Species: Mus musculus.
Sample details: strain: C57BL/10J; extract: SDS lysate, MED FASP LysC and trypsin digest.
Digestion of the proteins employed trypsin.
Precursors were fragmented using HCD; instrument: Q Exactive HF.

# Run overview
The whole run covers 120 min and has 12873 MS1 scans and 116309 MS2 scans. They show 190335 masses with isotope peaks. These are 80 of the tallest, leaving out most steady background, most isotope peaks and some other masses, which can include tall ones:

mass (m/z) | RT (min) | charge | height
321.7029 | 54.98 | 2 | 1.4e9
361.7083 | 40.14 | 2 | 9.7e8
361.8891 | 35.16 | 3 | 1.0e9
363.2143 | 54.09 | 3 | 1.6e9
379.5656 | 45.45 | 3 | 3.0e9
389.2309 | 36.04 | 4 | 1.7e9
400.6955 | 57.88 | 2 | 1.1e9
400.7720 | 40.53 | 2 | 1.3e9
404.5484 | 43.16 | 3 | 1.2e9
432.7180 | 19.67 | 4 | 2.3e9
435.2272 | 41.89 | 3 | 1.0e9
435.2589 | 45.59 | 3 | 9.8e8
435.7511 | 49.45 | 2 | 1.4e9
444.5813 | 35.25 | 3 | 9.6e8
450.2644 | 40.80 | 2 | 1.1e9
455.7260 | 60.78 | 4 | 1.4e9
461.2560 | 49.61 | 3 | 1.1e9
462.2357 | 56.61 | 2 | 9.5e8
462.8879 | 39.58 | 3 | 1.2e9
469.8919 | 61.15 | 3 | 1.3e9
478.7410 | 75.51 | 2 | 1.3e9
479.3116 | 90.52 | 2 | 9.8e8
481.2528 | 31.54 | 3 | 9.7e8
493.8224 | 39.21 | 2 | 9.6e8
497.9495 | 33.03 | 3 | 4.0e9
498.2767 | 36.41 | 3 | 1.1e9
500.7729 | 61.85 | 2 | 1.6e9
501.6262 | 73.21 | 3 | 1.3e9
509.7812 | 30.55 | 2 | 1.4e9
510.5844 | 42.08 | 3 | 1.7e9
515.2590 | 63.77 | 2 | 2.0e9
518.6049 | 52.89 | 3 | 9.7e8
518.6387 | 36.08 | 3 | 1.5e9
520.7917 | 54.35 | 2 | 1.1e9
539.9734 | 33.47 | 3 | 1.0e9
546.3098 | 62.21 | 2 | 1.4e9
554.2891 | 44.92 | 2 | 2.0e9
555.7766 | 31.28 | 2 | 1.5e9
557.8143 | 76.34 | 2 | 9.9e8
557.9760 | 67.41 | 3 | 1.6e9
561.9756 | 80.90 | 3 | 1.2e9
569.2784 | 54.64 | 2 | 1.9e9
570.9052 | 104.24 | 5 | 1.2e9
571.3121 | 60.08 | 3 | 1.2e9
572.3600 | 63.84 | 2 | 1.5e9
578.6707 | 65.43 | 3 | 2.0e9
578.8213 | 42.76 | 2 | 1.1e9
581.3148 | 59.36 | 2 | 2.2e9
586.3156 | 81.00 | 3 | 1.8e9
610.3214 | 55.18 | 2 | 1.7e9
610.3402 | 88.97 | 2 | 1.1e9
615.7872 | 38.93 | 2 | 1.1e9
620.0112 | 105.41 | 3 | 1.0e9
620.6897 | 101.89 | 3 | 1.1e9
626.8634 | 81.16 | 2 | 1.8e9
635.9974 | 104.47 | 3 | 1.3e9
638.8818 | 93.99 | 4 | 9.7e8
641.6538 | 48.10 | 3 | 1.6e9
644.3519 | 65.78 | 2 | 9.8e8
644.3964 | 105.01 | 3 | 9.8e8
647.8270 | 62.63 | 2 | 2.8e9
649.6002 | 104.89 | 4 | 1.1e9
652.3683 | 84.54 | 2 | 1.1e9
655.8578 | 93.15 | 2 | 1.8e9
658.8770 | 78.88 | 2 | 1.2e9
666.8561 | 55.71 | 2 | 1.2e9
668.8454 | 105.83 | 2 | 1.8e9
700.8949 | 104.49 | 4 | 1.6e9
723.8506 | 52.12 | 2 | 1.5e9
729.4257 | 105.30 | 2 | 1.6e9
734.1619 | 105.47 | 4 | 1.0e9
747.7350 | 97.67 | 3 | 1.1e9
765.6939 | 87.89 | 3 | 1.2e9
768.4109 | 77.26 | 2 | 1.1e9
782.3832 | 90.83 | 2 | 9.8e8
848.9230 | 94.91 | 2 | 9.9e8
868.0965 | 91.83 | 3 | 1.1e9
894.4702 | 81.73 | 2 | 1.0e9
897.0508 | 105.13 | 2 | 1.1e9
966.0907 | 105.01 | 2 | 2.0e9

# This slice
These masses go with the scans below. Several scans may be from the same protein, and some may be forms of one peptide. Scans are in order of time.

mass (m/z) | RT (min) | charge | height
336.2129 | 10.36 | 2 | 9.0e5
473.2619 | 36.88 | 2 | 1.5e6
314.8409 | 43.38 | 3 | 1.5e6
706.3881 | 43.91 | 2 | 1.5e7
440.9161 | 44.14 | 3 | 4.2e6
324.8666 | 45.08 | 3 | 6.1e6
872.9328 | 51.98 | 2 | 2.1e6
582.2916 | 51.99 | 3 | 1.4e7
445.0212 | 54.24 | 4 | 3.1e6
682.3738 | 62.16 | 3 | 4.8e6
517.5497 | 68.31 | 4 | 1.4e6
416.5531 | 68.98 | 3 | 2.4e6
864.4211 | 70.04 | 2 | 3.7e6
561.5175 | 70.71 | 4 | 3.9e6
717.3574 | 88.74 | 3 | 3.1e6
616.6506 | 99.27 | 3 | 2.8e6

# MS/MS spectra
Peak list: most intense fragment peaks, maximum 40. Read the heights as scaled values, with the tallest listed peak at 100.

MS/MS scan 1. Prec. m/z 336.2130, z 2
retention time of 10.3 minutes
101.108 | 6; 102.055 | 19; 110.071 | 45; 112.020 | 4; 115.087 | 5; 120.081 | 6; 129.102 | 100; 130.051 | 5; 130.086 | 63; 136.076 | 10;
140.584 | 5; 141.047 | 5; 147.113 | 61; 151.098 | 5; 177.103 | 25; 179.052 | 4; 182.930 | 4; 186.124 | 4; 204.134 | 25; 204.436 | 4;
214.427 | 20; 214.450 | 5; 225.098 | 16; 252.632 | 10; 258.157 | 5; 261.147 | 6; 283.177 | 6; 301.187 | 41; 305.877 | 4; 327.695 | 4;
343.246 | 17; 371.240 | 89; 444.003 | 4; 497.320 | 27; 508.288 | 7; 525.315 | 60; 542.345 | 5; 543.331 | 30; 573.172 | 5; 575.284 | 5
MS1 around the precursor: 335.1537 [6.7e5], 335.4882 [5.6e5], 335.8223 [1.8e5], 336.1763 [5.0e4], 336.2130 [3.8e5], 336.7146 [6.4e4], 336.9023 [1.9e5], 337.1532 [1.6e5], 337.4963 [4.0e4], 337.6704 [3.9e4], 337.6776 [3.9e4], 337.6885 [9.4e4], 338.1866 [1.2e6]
Suggested sequence: no peptide assigned

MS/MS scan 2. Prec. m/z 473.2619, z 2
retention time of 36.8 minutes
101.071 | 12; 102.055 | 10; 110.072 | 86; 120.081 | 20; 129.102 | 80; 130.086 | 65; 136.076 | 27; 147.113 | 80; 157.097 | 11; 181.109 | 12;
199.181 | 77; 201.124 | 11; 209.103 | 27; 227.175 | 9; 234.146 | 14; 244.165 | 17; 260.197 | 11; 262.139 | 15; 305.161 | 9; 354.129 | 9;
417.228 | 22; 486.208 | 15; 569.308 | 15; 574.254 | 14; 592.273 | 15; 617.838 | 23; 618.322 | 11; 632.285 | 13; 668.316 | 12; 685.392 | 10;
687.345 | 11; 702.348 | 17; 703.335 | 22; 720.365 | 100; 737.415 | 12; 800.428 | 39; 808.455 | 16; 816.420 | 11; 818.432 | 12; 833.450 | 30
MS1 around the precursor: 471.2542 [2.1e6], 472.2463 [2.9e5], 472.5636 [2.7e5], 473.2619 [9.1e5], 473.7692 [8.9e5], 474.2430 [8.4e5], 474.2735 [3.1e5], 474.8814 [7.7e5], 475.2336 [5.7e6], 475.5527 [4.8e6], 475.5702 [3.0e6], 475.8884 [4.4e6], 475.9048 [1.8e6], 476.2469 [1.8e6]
Suggested sequence: HAYNISLK 99%
Fragment matches:
  147.113 y1
  260.197 y2
  737.415 y6
  808.455 y7
  209.103 b2
  486.208 b4
  129.102 y1-H2O
  130.086 y1-NH3
  668.316 b6-H2O
  181.109 a2
  110.072 H immonium
  136.076 Y immonium

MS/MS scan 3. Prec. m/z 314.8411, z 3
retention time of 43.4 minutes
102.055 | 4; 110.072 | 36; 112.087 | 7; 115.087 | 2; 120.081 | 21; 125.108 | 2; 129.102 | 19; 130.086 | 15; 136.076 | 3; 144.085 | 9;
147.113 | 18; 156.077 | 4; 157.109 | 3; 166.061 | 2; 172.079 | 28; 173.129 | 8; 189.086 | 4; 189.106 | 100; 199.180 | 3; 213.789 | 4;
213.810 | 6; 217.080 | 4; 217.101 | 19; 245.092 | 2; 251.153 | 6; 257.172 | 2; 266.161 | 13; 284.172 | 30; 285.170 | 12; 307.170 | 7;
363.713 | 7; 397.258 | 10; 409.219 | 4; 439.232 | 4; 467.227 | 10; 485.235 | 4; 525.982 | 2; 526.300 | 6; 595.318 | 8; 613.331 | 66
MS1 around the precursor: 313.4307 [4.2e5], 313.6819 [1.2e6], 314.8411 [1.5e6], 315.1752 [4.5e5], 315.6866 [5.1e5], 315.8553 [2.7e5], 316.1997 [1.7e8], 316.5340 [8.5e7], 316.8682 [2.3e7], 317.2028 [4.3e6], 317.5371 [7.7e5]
Suggested sequence: LCLSEIHK 99%
Fragment matches:
  147.113 y1
  284.172 y2
  397.258 y3
  526.300 y4
  613.331 y5
  307.170 y5^2+
  363.713 y6^2+
  217.101 b2
  129.102 y1-H2O
  130.086 y1-NH3
  266.161 y2-H2O
  595.318 y5-H2O
  189.106 a2
  251.153 internal IH
  467.227 internal SEIH
  102.055 E immonium
  110.072 H immonium

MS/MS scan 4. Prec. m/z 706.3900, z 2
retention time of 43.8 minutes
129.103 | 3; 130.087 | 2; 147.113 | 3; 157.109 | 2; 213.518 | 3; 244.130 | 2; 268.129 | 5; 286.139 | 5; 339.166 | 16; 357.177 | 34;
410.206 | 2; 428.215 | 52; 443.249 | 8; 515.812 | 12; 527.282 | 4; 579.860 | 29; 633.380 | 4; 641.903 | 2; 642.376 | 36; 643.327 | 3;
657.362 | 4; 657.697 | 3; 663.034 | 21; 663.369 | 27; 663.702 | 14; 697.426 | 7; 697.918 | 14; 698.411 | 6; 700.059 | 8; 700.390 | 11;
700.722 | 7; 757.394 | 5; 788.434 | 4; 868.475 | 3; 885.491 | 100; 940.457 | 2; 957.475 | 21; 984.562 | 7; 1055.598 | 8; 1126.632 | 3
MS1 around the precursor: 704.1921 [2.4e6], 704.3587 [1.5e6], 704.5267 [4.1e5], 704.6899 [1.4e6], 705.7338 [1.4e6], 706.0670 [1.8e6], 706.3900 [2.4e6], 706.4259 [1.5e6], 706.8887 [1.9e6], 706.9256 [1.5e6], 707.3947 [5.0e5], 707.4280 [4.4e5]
Suggested sequence: [Acetyl]-AATAAVPGAAAGRASK 90%
Fragment matches:
  147.113 y1
  788.434 y9
  885.491 y10
  443.249 y10^2+
  984.562 y11
  1055.598 y12
  1126.632 y13
  286.139 b3
  357.177 b4
  428.215 b5
  527.282 b6
  129.103 y1-H2O
  130.087 y1-NH3
  268.129 b3-H2O
  339.166 b4-H2O
  410.206 b5-H2O
  244.130 internal ATA

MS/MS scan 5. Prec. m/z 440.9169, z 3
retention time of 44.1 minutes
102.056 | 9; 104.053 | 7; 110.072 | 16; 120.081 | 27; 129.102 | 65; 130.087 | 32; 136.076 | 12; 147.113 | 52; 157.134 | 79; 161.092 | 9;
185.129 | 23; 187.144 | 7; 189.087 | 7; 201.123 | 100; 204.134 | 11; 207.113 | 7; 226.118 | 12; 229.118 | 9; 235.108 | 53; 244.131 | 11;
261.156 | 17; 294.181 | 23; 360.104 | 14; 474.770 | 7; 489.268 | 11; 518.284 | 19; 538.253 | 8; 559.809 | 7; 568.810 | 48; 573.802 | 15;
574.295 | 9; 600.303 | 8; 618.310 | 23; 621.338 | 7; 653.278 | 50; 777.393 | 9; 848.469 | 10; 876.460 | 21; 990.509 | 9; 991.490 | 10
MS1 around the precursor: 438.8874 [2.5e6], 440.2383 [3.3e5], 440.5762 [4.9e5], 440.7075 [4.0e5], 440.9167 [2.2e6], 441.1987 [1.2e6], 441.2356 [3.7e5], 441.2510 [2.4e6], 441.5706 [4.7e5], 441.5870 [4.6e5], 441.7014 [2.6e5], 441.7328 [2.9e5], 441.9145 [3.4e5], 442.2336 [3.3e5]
Suggested sequence: ALTSMSRTLVNK 90%
Fragment matches:
  147.113 y1
  261.156 y2
  474.770 y8^2+
  518.284 y9^2+
  568.810 y10^2+
  185.129 b2
  129.102 y1-H2O
  130.087 y1-NH3
  244.131 y2-NH3
  559.809 y10-H2O^2+
  157.134 a2
  104.053 M immonium

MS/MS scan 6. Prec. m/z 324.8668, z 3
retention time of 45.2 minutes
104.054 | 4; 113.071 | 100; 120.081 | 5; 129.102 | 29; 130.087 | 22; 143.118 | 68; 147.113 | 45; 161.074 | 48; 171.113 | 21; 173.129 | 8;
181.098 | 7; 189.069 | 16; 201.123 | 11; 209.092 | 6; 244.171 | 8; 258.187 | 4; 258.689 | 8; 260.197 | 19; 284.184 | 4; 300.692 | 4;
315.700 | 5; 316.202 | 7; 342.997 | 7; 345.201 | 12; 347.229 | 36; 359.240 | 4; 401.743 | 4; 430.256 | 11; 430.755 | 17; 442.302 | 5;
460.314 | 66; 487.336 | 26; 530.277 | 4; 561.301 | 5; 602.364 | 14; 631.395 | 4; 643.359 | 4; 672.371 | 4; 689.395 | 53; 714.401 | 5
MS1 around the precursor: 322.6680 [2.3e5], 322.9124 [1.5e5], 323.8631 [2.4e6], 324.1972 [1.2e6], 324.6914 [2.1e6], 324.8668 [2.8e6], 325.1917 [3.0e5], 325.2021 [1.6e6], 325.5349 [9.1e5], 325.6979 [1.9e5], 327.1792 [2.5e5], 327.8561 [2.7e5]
Suggested sequence: IGLSDARLK 98%
Fragment matches:
  147.113 y1
  260.197 y2
  487.336 y4
  244.171 y4^2+
  602.364 y5
  689.395 y6
  345.201 y6^2+
  401.743 y7^2+
  430.256 y8^2+
  171.113 b2
  129.102 y1-H2O
  130.087 y1-NH3
  672.371 y6-NH3
  143.118 a2
  173.129 internal LS-CO
  201.123 internal LS

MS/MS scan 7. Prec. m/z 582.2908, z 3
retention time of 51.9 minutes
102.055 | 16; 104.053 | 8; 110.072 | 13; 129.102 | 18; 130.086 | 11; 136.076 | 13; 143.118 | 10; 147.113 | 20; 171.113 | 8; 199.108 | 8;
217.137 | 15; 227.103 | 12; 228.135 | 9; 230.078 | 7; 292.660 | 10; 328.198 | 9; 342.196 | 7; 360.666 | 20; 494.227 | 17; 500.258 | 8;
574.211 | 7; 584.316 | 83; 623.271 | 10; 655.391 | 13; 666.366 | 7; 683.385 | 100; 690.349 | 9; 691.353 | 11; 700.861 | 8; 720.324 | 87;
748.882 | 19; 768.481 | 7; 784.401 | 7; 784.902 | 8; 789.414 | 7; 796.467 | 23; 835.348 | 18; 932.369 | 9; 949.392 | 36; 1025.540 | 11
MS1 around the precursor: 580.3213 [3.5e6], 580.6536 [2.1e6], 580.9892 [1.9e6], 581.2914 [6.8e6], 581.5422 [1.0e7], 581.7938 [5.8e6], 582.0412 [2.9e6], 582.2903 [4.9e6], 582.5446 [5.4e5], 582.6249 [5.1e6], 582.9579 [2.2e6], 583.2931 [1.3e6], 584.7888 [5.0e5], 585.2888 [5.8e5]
Suggested sequence: QRVAEVLNDPESMEK 99%
Fragment matches:
  147.113 y1
  494.227 y4
  623.271 y5
  720.324 y6
  360.666 y6^2+
  835.348 y7
  949.392 y8
  584.316 b5
  292.660 b5^2+
  683.385 b6
  342.196 b6^2+
  796.467 b7
  1025.540 b9
  129.102 y1-H2O
  130.086 y1-NH3
  932.369 y8-NH3
  655.391 a6
  143.118 internal VA-CO
  171.113 internal VA
  199.108 internal PE-CO
  227.103 internal PE
  228.135 internal LN
  230.078 internal ND
  102.055 E immonium
  104.053 M immonium

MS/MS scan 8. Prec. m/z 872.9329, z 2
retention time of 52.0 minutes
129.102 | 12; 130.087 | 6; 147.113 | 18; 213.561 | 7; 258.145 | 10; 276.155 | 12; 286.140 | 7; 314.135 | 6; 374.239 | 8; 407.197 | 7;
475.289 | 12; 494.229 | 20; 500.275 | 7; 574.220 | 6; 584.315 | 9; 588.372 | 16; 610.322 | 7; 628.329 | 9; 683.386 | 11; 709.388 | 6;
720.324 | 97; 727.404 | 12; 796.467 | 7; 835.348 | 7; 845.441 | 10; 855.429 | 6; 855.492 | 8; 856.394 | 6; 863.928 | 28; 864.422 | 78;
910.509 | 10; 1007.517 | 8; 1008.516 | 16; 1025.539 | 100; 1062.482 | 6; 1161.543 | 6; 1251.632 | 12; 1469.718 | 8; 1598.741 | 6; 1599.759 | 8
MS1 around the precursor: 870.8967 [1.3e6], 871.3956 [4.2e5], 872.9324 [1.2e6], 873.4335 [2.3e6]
The same neutral mass as scan 7, at another charge and at about the same time. The peaks in common include that scan's b5, b6, b7, b9, y1, y4, y6 and y7.
Suggested sequence: QRVAEVLNDPESMEK 99%
Fragment matches:
  147.113 y1
  276.155 y2
  407.197 y3
  494.229 y4
  720.324 y6
  835.348 y7
  1062.482 y9
  1161.543 y10
  584.315 b5
  683.386 b6
  796.467 b7
  910.509 b8
  1025.539 b9
  1251.632 b11
  1469.718 b13
  1598.741 b14
  129.102 y1-H2O
  130.087 y1-NH3
  258.145 y2-H2O
  1599.759 y14-NH3
  1007.517 b9-H2O
  1008.516 b9-NH3
  863.928 p-H2O^2+
  864.422 p-NH3^2+
  314.135 internal PES
  574.220 internal PESME

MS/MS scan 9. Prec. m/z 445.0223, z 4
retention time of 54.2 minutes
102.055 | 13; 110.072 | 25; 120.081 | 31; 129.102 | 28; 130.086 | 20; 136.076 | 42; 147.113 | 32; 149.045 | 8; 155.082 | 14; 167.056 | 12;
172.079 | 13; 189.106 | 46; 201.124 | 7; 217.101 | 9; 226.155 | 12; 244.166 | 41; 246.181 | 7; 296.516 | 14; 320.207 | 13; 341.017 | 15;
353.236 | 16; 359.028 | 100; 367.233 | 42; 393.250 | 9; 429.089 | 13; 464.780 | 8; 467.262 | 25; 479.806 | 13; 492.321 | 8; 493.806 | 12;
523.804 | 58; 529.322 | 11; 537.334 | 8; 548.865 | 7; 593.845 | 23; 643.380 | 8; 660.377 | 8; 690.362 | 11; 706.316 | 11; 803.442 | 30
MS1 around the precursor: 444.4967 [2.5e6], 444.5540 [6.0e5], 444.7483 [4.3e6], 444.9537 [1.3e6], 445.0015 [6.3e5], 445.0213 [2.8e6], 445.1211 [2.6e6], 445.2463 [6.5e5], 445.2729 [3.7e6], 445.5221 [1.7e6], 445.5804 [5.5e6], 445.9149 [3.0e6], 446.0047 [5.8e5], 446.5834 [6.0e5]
Suggested sequence: RARLVHPGVAEVVFVK 99%
Fragment matches:
  147.113 y1
  246.181 y2
  393.250 y3
  492.321 y4
  367.233 b6^2+
  296.516 b8^3+
  493.806 b9^2+
  529.322 b10^2+
  593.845 b11^2+
  643.380 b12^2+
  129.102 y1-H2O
  130.086 y1-NH3
  102.055 E immonium
  110.072 H immonium
  120.081 F immonium

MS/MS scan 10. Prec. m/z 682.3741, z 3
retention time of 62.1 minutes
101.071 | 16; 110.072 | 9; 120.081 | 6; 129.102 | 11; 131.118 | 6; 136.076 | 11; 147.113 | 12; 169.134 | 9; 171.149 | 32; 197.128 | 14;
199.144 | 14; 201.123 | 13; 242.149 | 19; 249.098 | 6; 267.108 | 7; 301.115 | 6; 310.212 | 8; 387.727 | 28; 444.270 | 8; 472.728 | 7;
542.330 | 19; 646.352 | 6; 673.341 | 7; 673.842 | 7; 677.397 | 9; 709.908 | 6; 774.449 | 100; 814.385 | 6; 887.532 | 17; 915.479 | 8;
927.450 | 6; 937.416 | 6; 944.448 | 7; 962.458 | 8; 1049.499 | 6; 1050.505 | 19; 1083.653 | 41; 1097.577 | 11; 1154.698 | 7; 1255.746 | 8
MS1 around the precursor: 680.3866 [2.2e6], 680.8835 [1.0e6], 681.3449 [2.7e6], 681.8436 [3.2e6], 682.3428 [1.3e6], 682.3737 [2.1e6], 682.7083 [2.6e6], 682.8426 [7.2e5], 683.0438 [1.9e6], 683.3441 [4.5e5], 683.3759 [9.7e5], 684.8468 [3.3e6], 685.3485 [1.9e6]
Suggested sequence: VVQNDAYTAPVLPSSVRTK 99%
Fragment matches:
  147.113 y1
  677.397 y6
  774.449 y7
  387.727 y7^2+
  887.532 y8
  444.270 y8^2+
  1083.653 y10
  542.330 y10^2+
  1154.698 y11
  1255.746 y12
  709.908 y13^2+
  199.144 b2
  962.458 b9
  129.102 y1-H2O
  915.479 y17-NH3^2+
  944.448 b9-H2O
  171.149 a2
  169.134 internal PV-CO
  197.128 internal PV
  301.115 internal NDA
  310.212 internal PVL
  101.071 Q immonium
  136.076 Y immonium

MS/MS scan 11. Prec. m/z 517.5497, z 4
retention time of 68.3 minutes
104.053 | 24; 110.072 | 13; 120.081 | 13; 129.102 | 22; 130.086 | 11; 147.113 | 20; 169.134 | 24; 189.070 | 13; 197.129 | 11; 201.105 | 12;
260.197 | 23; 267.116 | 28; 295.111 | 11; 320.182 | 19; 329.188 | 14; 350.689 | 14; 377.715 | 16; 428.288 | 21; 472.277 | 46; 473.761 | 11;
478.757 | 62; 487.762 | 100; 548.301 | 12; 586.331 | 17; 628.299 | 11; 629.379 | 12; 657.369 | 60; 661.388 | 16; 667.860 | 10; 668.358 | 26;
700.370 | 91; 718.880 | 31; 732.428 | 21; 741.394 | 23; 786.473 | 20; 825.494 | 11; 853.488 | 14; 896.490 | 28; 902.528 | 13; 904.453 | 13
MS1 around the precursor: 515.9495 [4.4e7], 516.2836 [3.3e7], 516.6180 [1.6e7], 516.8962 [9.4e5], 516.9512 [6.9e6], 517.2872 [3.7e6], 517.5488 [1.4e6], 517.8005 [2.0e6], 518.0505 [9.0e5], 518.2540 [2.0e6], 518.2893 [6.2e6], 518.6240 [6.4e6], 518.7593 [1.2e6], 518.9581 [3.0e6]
Suggested sequence: RRSPAAFTSPPIGTVTPALK 90%
Fragment matches:
  147.113 y1
  260.197 y2
  428.288 y4
  786.473 y8
  487.762 b9^2+
  129.102 y1-H2O
  130.086 y1-NH3
  478.757 b9-H2O^2+
  120.081 F immonium
Looks chimeric with: SRLQTAPVPMPDLK, 3+, precursor 518.29. Ions: y4 472.277, b5 586.331, b6 657.369, y6 700.370, b8 853.488, y8 896.490

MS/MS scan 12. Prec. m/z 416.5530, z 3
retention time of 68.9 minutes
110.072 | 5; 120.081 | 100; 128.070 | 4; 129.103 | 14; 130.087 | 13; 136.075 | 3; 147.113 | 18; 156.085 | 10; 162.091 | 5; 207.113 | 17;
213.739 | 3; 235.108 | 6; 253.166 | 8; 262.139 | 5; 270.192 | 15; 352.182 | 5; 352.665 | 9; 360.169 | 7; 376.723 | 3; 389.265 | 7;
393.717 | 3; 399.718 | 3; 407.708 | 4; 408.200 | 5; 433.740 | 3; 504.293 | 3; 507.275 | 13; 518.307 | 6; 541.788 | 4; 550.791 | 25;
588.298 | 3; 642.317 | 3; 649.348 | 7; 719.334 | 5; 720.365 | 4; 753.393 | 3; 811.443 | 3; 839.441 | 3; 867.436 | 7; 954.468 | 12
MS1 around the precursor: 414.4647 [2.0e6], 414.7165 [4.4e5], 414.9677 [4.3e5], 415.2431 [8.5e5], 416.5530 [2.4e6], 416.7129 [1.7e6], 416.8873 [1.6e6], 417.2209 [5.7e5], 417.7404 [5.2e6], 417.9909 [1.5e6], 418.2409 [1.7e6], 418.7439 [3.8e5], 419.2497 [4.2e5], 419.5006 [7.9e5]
Suggested sequence: FSFIRTSFDK 99%
Fragment matches:
  147.113 y1
  262.139 y2
  753.393 y6
  433.740 y7^2+
  507.275 y8^2+
  550.791 y9^2+
  235.108 b2
  839.441 b7
  129.103 y1-H2O
  130.087 y1-NH3
  541.788 y9-H2O^2+
  207.113 a2
  811.443 a7
  270.192 internal IR
  504.293 internal SFIR
  518.307 internal FIRT
  120.081 F immonium

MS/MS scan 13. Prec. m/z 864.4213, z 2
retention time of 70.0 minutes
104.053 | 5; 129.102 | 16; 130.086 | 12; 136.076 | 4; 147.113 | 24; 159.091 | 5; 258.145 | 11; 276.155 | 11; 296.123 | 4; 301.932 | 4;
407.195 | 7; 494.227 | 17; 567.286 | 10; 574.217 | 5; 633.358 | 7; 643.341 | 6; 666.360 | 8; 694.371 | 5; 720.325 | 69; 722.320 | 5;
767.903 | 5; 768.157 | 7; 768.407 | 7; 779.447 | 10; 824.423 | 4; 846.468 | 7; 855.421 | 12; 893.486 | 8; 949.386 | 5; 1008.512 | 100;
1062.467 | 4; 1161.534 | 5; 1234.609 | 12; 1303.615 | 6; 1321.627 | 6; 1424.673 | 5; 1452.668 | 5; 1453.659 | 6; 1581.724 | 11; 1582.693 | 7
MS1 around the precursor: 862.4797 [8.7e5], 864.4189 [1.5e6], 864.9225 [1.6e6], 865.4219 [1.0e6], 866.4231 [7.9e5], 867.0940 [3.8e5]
Compared with scan 7, the neutral mass is about 17.02 Da lighter. Recurring here: scan 7's y1, y4, y6 and y8. Moved by the same mass: scan 7's b5 to 567.286, b6 to 666.360, b7 to 779.447, b9 to 1008.512.
Suggested sequence: [Gln->pyro-Glu]-QRVAEVLNDPESMEK 99%
Fragment matches:
  147.113 y1
  276.155 y2
  407.195 y3
  494.227 y4
  720.325 y6
  949.386 y8
  1062.467 y9
  1161.534 y10
  567.286 b5
  666.360 b6
  779.447 b7
  893.486 b8
  1008.512 b9
  1234.609 b11
  1321.627 b12
  1452.668 b13
  1581.724 b14
  129.102 y1-H2O
  130.086 y1-NH3
  258.145 y2-H2O
  1303.615 b12-H2O
  1424.673 a13
  855.421 p-H2O^2+
  574.217 internal PESME
  104.053 M immonium
  1453.659 b13 isotope

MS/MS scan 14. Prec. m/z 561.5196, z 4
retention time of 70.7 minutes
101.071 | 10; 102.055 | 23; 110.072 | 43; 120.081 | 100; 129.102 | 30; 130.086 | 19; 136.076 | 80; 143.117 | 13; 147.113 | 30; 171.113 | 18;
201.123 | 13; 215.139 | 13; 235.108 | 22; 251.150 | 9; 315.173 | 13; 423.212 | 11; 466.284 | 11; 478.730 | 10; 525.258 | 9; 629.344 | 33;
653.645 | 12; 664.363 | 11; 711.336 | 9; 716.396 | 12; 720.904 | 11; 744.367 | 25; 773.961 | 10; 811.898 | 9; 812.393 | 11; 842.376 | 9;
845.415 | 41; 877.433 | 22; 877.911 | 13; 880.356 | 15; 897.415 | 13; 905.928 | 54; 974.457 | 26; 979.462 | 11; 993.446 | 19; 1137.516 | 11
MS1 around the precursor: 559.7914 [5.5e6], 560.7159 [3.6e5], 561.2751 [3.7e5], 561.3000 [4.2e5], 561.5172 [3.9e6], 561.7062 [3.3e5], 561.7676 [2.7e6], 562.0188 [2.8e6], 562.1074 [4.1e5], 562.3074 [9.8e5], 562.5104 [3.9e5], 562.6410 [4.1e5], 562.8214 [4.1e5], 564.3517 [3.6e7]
Suggested sequence: IGDFGMTRDIYETDYYRK 99%
Fragment matches:
  147.113 y1
  466.284 y3
  629.344 y4
  315.173 y4^2+
  744.367 y5
  845.415 y6
  423.212 y6^2+
  974.457 y7
  1137.516 y8
  811.898 y12^2+
  905.928 y14^2+
  979.462 y15^2+
  171.113 b2
  993.446 b9
  129.102 y1-H2O
  130.086 y1-NH3
  478.730 y7-H2O^2+
  897.415 y14-NH3^2+
  143.117 a2
  102.055 E immonium
  120.081 F immonium
  136.076 Y immonium
  812.393 y12^2+ isotope

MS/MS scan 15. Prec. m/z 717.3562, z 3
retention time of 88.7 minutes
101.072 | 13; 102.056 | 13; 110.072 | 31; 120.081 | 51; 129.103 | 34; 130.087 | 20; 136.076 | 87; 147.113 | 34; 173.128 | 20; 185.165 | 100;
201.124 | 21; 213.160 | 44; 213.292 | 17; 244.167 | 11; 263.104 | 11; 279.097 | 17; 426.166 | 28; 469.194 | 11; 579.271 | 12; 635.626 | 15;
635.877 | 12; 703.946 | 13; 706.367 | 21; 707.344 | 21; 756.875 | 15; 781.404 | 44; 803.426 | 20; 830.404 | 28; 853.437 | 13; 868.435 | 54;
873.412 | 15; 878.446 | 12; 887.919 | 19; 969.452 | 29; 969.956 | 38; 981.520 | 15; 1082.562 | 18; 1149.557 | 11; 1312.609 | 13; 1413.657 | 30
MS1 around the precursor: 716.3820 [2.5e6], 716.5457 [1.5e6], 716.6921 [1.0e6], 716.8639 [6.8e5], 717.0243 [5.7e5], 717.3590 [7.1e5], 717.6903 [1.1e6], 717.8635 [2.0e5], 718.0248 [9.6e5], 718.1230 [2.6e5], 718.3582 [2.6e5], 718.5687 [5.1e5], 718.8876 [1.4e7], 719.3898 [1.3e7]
Suggested sequence: VLYDFVTDDTISPYSRMK 99%
Fragment matches:
  147.113 y1
  781.404 y6
  868.435 y7
  981.520 y8
  1082.562 y9
  1312.609 y11
  1413.657 y12
  707.344 y12^2+
  756.875 y13^2+
  830.404 y14^2+
  887.919 y15^2+
  969.452 y16^2+
  213.160 b2
  129.103 y1-H2O
  130.087 y1-NH3
  185.165 a2
  173.128 internal VT-CO
  201.124 internal VT
  263.104 internal DF
  279.097 internal YD
  426.166 internal YDF
  120.081 F immonium
  136.076 Y immonium
  969.956 y16^2+ isotope

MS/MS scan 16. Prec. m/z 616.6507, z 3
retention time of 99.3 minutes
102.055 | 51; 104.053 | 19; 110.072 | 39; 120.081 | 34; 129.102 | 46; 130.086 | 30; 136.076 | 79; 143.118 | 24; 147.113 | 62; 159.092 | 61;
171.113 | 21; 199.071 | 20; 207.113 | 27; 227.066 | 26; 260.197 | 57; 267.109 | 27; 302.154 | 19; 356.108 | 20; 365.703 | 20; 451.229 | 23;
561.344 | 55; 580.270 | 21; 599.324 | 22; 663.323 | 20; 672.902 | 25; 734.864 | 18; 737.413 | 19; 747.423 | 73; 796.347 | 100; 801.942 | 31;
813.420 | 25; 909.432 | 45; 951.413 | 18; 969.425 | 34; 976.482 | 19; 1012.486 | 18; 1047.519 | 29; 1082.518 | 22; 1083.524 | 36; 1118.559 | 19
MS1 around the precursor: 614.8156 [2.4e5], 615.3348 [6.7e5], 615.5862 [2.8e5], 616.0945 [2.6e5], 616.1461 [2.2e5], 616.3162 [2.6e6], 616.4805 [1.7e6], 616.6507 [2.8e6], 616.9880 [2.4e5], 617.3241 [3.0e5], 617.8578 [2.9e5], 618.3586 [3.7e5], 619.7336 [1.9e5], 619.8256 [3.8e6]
Suggested sequence: EDEELRQSLWGLMIK with an M+1 precursor 99%
Fragment matches:
  147.113 y1
  260.197 y2
  561.344 y5
  747.423 y6
  672.902 y11^2+
  737.413 y12^2+
  801.942 y13^2+
  129.102 y1-H2O
  130.086 y1-NH3
  365.703 y6-NH3^2+
  227.066 b2-H2O
  356.108 b3-H2O
  969.425 b8-H2O
  1082.518 b9-H2O
  102.055 a1
  143.118 internal GL-CO
  171.113 internal GL
  302.154 internal GLM
  104.053 M immonium
  159.092 W immonium
  1083.524 b9-H2O isotope

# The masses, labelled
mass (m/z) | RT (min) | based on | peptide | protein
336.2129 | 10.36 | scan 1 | not assigned | -
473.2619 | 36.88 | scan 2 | HAYNISLK | Eif2b5
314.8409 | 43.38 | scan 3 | LCLSEIHK | Insr
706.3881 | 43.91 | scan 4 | [Acetyl]-AATAAVPGAAAGRASK | Eif2b5
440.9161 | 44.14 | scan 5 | ALTSMSRTLVNK | Poldip3
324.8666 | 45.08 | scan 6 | IGLSDARLK | Poldip3
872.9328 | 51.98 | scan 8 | QRVAEVLNDPESMEK | Klc1
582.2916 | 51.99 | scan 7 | QRVAEVLNDPESMEK | Klc1
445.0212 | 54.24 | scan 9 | RARLVHPGVAEVVFVK | Poldip3
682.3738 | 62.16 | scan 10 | VVQNDAYTAPVLPSSVRTK | Poldip3
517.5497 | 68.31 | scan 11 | RRSPAAFTSPPIGTVTPALK | Poldip3
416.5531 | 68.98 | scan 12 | FSFIRTSFDK | Insr
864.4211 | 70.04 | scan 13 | [Gln->pyro-Glu]-QRVAEVLNDPESMEK | Klc1
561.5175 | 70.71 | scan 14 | IGDFGMTRDIYETDYYRK | Insr (or a close relative)
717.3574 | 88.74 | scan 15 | VLYDFVTDDTISPYSRMK | Degs1
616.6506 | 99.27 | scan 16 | EDEELRQSLWGLMIK with an M+1 precursor | Eif2b5

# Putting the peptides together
- Scans 2, 4 and 16: 3 peptides of Translation initiation factor eIF2B subunit epsilon (Eif2b5, Q8CHW4). These scans cover residues 2-17, 502-516 and 579-586 of its 717 residues.
- Scans 3, 12 and 14: 3 peptides of Insulin receptor (Insr, P15208). These scans cover residues 461-468, 502-511 and 1165-1182 of its 1372 residues. 1 of the peptides could also come from a close relative.
- Scans 5, 6, 9, 10 and 11: 5 peptides of Polymerase delta-interacting protein 3 (Poldip3, Q8BG81). These scans cover residues 60-68, 125-144, 230-260 and 308-323 of its 420 residues.